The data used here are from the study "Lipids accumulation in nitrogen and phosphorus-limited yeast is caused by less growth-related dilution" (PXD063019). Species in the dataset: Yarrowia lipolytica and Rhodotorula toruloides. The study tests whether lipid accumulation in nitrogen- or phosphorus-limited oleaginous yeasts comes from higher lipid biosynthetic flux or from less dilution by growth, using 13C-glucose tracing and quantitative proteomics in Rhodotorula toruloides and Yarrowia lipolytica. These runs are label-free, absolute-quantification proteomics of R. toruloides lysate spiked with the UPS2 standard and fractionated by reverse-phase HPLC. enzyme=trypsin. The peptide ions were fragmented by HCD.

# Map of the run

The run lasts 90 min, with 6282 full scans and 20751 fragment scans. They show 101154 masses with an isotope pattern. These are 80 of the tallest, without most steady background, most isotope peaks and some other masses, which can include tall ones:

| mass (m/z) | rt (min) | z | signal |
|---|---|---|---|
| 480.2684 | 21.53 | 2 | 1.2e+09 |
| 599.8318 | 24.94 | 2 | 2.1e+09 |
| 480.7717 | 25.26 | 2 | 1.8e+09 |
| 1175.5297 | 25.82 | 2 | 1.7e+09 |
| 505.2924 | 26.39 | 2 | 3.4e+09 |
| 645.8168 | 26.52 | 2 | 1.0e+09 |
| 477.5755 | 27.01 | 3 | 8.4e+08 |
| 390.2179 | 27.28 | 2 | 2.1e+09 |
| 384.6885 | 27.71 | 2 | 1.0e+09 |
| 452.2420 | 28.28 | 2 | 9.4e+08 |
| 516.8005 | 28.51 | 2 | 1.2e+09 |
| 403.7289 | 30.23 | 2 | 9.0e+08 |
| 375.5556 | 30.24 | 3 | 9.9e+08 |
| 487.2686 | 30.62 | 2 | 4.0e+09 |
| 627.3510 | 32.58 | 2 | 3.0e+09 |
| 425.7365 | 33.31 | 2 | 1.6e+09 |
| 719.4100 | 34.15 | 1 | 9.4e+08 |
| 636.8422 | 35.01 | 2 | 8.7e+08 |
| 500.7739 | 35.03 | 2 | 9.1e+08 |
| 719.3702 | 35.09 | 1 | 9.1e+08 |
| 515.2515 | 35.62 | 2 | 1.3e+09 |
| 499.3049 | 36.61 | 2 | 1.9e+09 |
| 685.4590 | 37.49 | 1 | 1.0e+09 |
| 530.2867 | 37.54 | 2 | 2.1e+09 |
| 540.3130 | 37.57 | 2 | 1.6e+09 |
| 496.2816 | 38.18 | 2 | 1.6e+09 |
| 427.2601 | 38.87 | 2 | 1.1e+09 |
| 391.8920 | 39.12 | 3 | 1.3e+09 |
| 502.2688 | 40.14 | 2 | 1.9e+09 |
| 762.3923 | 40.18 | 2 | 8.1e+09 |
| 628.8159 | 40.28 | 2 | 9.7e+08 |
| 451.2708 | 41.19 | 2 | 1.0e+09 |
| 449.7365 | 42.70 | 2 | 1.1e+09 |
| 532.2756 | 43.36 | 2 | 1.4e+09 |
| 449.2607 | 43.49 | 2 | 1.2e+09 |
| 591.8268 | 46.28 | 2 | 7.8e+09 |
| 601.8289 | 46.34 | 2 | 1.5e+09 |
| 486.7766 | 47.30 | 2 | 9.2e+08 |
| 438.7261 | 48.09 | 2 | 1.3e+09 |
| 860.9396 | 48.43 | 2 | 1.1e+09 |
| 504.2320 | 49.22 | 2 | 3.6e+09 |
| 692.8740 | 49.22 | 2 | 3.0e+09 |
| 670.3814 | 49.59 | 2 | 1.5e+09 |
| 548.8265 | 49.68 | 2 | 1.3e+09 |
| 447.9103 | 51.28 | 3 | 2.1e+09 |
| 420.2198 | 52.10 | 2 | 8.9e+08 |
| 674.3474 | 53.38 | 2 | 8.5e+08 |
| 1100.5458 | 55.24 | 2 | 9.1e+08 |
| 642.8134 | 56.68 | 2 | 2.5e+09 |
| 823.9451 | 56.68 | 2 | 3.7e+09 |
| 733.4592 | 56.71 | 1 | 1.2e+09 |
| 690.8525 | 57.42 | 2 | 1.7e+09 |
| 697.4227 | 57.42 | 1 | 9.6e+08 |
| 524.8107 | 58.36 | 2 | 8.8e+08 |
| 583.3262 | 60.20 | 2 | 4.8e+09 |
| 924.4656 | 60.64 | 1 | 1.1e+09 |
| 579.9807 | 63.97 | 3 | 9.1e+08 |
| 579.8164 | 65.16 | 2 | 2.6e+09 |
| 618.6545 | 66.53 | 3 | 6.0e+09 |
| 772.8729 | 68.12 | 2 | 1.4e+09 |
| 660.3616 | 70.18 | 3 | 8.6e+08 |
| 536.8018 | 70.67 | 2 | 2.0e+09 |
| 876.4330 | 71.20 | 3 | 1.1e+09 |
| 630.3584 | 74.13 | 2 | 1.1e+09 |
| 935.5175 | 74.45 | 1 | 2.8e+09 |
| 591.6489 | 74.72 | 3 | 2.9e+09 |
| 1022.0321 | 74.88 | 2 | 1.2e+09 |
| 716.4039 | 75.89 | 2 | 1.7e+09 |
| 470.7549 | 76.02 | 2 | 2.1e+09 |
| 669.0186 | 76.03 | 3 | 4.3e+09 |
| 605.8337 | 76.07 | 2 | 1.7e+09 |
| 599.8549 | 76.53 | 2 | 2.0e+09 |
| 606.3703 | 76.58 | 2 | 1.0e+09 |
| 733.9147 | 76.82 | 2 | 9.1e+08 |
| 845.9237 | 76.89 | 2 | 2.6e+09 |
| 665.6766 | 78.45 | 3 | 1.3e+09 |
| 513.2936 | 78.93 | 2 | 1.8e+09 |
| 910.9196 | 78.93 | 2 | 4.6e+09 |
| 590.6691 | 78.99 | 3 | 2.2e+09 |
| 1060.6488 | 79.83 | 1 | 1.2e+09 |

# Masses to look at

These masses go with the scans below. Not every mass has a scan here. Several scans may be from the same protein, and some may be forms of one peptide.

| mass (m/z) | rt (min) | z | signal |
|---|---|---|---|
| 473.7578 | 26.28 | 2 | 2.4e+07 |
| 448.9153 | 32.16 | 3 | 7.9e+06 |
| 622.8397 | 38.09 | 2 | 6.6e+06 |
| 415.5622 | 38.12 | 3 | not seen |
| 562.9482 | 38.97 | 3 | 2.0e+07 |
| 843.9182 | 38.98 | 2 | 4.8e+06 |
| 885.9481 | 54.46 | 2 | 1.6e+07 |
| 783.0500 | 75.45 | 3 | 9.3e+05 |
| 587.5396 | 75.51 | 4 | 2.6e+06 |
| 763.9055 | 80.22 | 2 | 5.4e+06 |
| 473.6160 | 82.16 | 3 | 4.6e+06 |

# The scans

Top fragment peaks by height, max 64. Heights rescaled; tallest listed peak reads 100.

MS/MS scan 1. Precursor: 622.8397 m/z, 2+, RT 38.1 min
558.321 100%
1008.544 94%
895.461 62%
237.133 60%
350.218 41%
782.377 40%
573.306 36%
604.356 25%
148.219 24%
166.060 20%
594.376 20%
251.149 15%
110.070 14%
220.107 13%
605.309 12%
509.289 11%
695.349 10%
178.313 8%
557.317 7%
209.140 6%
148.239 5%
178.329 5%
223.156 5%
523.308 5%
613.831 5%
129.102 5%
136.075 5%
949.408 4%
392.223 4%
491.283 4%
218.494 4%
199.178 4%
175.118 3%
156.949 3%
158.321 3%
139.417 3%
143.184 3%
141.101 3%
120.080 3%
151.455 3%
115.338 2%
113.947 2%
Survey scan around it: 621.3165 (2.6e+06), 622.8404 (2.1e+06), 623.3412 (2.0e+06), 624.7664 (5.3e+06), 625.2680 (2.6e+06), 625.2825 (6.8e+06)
Assignment: VHLLSAYQASR
Assignment confidence: confident, 99%
Also possible: n/a
Identified fragments:
1008.54,y9
895.46,y8
237.13,b2
350.22,b3
782.38,y7
573.31,y10++
251.15,internal-HL
110.07,imm H
695.35,y6
209.14,a2
223.16,internal-HL-CO
613.83,prec-H2O++
136.08,imm Y
175.12,y1

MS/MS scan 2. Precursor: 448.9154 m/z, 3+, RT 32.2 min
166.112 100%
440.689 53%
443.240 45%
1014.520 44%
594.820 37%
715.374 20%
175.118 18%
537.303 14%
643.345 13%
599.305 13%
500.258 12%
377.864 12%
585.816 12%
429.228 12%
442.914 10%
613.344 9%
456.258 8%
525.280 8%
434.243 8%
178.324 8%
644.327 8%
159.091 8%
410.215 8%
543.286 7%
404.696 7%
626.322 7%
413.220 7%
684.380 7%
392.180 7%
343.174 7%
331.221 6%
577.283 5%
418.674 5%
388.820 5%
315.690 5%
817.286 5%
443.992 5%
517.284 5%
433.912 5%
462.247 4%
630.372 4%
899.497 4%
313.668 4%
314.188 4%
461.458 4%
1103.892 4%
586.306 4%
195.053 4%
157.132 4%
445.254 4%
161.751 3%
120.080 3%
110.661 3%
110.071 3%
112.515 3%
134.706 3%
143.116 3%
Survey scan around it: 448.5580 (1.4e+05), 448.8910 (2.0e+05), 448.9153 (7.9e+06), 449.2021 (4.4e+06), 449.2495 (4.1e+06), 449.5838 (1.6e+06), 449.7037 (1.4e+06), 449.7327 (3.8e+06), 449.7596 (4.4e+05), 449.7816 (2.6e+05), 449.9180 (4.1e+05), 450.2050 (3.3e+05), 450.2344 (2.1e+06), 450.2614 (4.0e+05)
Assignment: RDAISTALADRR
Assignment confidence: confident, 99%
Also possible: n/a
Identified fragments:
166.11,y2++
443.24,prec-NH3+++
1014.52,b10
594.82,y11++
715.37,b7
175.12,y1
537.30,y10++
500.26,y4-NH3
585.82,b11++
429.23,y3-NH3
442.91,prec-H2O+++
613.34,y5-NH3
456.26,b4
525.28,b5-H2O
644.33,b6
543.29,b5
626.32,b6-H2O
684.38,y6-NH3
343.17,b3
331.22,y2
315.69,y5++
517.28,y4
630.37,y5
899.50,b9
313.67,b6-H2O++
314.19,y2-NH3
586.31,y11-NH3++
445.25,y8++

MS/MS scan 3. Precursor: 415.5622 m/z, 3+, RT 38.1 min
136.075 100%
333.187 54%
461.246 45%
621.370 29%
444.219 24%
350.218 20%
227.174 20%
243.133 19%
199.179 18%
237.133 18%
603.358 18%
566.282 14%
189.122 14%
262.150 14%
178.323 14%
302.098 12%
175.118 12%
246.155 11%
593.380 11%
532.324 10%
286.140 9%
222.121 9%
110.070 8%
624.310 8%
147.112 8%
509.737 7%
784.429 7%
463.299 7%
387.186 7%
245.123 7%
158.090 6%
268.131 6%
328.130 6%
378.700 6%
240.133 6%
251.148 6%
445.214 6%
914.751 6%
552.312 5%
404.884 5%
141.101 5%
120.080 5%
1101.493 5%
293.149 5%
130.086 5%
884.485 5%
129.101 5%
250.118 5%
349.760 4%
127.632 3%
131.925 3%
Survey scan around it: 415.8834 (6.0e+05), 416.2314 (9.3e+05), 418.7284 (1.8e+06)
The same neutral mass as scan 1, at another charge and at about the same time. Recurring here: scan 1's b2, b3 and y1.
Assignment: VHLLSAYQASR
Assignment confidence: confident, 99%
Also possible: n/a
Identified fragments:
136.08,imm Y
333.19,y3
461.25,y4
621.37,b6
444.22,y4-NH3
350.22,b3
227.17,internal-LL
199.18,internal-LL-CO
237.13,b2
603.36,b6-H2O
262.15,y2
175.12,y1
532.32,b5-H2O
222.12,y4-H2O++
110.07,imm H
624.31,y5
784.43,b7
463.30,b4
245.12,y2-NH3
158.09,y1-NH3
251.15,internal-HL

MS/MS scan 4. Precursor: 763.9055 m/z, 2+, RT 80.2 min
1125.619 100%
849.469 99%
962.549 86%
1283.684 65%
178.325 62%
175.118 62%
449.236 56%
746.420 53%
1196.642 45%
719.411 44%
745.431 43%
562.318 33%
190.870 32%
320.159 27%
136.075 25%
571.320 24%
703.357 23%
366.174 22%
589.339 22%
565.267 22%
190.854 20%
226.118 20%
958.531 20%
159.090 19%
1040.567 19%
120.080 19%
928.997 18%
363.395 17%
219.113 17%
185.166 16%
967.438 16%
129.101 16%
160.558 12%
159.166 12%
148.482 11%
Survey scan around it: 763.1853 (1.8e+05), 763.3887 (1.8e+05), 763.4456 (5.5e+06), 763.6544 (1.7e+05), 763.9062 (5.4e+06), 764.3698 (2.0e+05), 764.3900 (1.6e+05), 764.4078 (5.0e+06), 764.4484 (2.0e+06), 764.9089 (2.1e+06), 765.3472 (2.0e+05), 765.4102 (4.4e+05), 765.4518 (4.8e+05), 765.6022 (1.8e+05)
Assignment: GSVSAYLSSILSQSK
Assignment confidence: confident, 99%
Also possible: n/a
Identified fragments:
1125.62,y10
849.47,y8
962.55,y9
1283.68,y12
449.24,y4
1196.64,y11
562.32,y5
136.08,imm Y
565.27,b6
226.12,b3-H2O
129.10,y1-H2O

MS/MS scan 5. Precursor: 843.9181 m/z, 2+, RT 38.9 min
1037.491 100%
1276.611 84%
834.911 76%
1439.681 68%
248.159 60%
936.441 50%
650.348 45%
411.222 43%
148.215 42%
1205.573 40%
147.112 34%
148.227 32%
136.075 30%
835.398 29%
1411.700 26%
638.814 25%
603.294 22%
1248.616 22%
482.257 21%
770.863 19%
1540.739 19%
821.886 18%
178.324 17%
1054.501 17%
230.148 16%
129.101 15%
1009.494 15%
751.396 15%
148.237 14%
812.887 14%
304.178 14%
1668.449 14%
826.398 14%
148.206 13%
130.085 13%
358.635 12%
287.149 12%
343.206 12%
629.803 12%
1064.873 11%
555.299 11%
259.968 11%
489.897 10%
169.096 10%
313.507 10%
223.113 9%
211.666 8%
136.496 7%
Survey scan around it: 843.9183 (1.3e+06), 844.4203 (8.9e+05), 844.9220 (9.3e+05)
Assignment: FRESLSSETPAAYTK
Assignment confidence: confident, 99%
Also possible: n/a
Identified fragments:
1037.49,b9
1276.61,b12
834.91,prec-H2O++
1439.68,b13
248.16,y2
936.44,b8
650.35,y6
411.22,y3
1205.57,b11
147.11,y1
136.08,imm Y
835.40,prec-NH3++
638.81,b12++
603.29,b11++
1248.62,a12
482.26,y4
770.86,b14++
1540.74,b14
1054.50,y10
230.15,y2-H2O
129.10,y1-H2O
1009.49,a9
751.40,y7
304.18,b2
130.09,y1-NH3
287.15,b2-NH3
629.80,b12-H2O++
169.10,internal-PA

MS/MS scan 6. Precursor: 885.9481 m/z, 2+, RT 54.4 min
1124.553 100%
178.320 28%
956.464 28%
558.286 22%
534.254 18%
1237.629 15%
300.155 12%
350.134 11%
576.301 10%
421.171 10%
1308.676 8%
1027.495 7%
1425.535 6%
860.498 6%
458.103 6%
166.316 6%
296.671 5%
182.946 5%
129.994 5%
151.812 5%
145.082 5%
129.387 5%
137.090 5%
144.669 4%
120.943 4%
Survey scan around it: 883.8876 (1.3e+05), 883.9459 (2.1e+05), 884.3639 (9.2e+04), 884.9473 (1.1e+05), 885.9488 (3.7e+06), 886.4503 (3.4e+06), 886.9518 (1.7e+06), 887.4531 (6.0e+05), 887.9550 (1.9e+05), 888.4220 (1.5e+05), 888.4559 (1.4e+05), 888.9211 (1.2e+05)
Assignment: LADYALPAPATEPAGGEK
Assignment confidence: probable, 90%
Also possible: n/a
Identified fragments:
1124.55,y12
956.46,y10
558.29,y6
534.25,b5
1237.63,y13
300.16,b3
350.13,internal-ADY
421.17,internal-ADYA
1308.68,y14
1027.50,y11

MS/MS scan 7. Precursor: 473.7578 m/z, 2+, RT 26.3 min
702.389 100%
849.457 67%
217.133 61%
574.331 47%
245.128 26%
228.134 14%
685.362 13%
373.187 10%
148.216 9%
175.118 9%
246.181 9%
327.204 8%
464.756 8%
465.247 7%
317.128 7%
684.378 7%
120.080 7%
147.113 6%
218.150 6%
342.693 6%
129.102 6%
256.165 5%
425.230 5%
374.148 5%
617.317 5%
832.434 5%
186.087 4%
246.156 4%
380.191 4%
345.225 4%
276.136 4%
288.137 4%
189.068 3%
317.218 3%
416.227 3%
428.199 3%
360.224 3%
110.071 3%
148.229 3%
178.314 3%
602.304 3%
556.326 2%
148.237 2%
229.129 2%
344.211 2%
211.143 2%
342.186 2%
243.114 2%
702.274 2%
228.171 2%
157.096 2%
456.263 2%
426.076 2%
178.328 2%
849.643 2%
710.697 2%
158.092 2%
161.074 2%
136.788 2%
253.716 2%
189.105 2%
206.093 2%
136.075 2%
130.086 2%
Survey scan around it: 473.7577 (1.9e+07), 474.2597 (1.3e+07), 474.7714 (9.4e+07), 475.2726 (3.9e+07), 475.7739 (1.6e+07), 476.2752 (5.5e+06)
Assignment: PFQTQVAR
Assignment confidence: confident, 99%
Also possible: n/a
Identified fragments:
702.39,y6
849.46,y7
217.13,a2
574.33,y5
245.13,b2
228.13,internal-QV
685.36,y6-NH3
373.19,b3
175.12,y1
464.76,prec-H2O++
465.25,prec-NH3++
684.38,y6-H2O
120.08,imm F
342.69,y6-H2O++
425.23,y7++
832.43,y7-NH3
246.16,y2
345.23,y3
276.14,internal-FQ
416.23,y7-H2O++
556.33,y5-H2O
229.13,y2-NH3
158.09,y1-NH3

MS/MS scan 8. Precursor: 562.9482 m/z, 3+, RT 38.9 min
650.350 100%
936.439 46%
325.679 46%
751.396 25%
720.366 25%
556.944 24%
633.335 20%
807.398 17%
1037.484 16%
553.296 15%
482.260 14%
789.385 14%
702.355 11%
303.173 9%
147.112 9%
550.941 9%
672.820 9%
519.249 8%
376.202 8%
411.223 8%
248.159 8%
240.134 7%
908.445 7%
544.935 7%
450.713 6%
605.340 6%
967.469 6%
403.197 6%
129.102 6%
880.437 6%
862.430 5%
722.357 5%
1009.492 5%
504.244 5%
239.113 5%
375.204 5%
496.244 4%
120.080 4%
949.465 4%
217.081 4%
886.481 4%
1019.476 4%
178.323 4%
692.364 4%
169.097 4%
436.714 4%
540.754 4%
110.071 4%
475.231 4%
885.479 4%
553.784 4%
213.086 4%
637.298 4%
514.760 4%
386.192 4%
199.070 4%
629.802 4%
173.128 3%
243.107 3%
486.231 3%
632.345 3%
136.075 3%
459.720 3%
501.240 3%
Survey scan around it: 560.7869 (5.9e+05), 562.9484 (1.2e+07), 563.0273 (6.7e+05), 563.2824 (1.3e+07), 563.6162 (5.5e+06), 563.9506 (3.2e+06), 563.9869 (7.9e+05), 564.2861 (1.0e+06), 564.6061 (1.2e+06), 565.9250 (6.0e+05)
Same neutral mass as scan 5, at another charge and at about the same time. The peaks in common include that scan's b8, b9, y1, y2, y3, y4, y6 and y7.
Assignment: FRESLSSETPAAYTK
Assignment confidence: confident, 99%
Also possible: n/a
Identified fragments:
650.35,y6
936.44,b8
325.68,y6++
751.40,y7
720.37,b6
556.94,prec-H2O+++
633.34,b5
807.40,b7
1037.48,b9
553.30,y5
482.26,y4
789.39,b7-H2O
702.36,b6-H2O
147.11,y1
519.25,b9++
376.20,y7++
411.22,y3
248.16,y2
240.13,internal-PAA
908.45,a8
605.34,a5
967.47,y9
403.20,internal-PAAY
129.10,y1-H2O
880.44,y8
862.43,y8-H2O
1009.49,a9
504.24,internal-PAAYT
120.08,imm F
949.47,y9-H2O
217.08,internal-ES
1019.48,b9-H2O
169.10,internal-PA
475.23,y9-H2O++
199.07,internal-ES-H2O
629.80,b12-H2O++
632.35,y6-H2O
136.08,imm Y
459.72,b8-H2O++

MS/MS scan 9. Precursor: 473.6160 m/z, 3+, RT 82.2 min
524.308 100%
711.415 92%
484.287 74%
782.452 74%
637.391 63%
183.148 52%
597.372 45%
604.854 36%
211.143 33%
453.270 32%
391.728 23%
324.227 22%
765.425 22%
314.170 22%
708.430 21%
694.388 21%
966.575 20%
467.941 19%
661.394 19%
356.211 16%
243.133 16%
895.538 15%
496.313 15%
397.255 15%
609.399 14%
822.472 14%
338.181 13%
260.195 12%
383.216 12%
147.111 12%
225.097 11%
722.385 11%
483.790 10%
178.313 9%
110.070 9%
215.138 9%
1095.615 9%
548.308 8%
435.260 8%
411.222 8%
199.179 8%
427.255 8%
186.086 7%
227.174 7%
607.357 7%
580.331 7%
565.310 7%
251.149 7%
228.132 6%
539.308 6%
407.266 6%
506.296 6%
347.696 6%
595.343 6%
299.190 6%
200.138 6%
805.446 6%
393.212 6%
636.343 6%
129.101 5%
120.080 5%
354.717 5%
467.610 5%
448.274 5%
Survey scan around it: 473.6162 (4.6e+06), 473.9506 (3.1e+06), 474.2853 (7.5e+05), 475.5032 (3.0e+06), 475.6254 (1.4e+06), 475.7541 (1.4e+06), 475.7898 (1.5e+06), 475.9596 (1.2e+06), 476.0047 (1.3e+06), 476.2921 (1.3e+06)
Assignment: PLLEALANLSHLK
Assignment confidence: confident, 99%
Also possible: n/a
Identified fragments:
524.31,b5
711.42,y6
484.29,y4
782.45,y7
637.39,b6
183.15,a2
597.37,y5
604.85,y11++
211.14,b2
453.27,b4
391.73,y7++
324.23,b3
765.43,y7-NH3
314.17,internal-LEA
708.43,b7
694.39,y6-NH3
966.58,y9
467.94,prec-NH3+++
661.39,y12++
356.21,y6++
243.13,internal-LE
895.54,y8
496.31,a5
397.26,y3
609.40,a6
822.47,b8
338.18,internal-LSH
260.20,y2
383.22,y7-NH3++
147.11,y1
225.10,internal-SH
483.79,y9++
110.07,imm H
215.14,internal-LE-CO
1095.62,y10
548.31,y10++
435.26,b4-H2O
199.18,internal-LL-CO
427.26,internal-LLEA
186.09,internal-AN
227.17,internal-LL
580.33,b11++
251.15,internal-HL
228.13,internal-NL
539.31,y10-H2O++
506.30,b5-H2O
347.70,y6-NH3++
299.19,y5++
200.14,internal-NL-CO
805.45,b8-NH3
129.10,y1-H2O
467.61,prec-H2O+++
448.27,y8++

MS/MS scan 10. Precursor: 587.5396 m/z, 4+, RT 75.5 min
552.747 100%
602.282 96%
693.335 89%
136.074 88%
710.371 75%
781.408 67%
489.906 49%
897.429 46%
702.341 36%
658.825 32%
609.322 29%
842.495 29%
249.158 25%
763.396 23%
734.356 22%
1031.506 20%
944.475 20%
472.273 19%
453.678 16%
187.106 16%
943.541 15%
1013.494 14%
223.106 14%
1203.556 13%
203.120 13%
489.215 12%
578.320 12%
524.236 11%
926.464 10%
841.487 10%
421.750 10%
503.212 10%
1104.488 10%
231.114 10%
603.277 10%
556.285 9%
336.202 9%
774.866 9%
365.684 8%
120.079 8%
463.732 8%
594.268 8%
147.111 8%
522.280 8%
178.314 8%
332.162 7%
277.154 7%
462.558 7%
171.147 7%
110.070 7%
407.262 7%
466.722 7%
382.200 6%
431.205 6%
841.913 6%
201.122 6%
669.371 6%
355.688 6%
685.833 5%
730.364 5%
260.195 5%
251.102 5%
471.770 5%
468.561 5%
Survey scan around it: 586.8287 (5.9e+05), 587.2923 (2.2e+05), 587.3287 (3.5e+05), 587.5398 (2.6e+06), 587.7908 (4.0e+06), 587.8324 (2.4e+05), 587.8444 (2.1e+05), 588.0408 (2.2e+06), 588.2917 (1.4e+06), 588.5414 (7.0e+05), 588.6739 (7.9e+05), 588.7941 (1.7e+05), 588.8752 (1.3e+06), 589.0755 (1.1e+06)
Assignment: VVHADAHMADGVLSYATSDFLK
Assignment confidence: confident, 99%
Also possible: n/a
Identified fragments:
552.75,b11++
602.28,b12++
693.34,y6-NH3
136.07,imm Y
710.37,y6
781.41,y7
702.34,b14++
658.83,b13++
609.32,y5
763.40,y7-H2O
734.36,b21+++
1031.51,y9
944.48,y8
1013.49,y9-H2O
223.11,internal-SY-CO
1203.56,b12
524.24,b10++
926.46,y8-H2O
1104.49,b11
336.20,b3
774.87,b15-H2O++
365.68,b7++
120.08,imm F
463.73,y8-H2O++
147.11,y1
171.15,a2
110.07,imm H
407.26,y3
466.72,b9++
382.20,y7-H2O++
431.21,b8++
201.12,internal-LS
355.69,y6++
730.36,b7
260.20,y2
251.10,internal-SY
468.56,b14+++

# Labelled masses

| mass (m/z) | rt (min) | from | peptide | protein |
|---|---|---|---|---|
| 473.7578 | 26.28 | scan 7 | PFQTQVAR | Uncharacterized protein (A0A0K3CDB8) |
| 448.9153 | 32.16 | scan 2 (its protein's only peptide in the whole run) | RDAISTALADRR | BY PROTMAP: gi|342321647|gb|EGU13579.1| Lipolytic enzyme, G-D-S-L family [Rhodotorula glutinis ATCC 204091] (A0A0K3C9E7) (rests on one peptide) |
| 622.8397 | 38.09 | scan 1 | VHLLSAYQASR | Uncharacterized protein (A0A0K3CDB8) |
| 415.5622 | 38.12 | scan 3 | VHLLSAYQASR | Uncharacterized protein (A0A0K3CDB8) |
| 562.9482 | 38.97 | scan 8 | FRESLSSETPAAYTK | Uncharacterized protein (A0A0K3CDB8) |
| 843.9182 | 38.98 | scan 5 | FRESLSSETPAAYTK | Uncharacterized protein (A0A0K3CDB8) |
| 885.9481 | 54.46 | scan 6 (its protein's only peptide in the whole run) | LADYALPAPATEPAGGEK | Uncharacterized protein (A0A0K3CE23) (rests on one peptide) |
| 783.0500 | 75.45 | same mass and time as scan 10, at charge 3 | VVHADAHMADGVLSYATSDFLK | Cyclin-dependent protein kinase inhibitor (A0A0K3CLC3) |
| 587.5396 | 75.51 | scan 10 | VVHADAHMADGVLSYATSDFLK | Cyclin-dependent protein kinase inhibitor (A0A0K3CLC3) |
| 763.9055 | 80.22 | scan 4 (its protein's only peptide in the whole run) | GSVSAYLSSILSQSK | FolC protein (A0A2S9ZYT4) (rests on one peptide) |
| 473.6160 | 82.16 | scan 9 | PLLEALANLSHLK | Uncharacterized protein (A0A0K3CDB8) |

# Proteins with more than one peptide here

- Scans 1, 3, 5, 7, 8 and 9: 4 peptides of Uncharacterized protein (FGENESH: predicted gene_5.299, A0A0K3CDB8). These scans cover residues 448-473, 543-555 and 857-864 of its 1079 residues.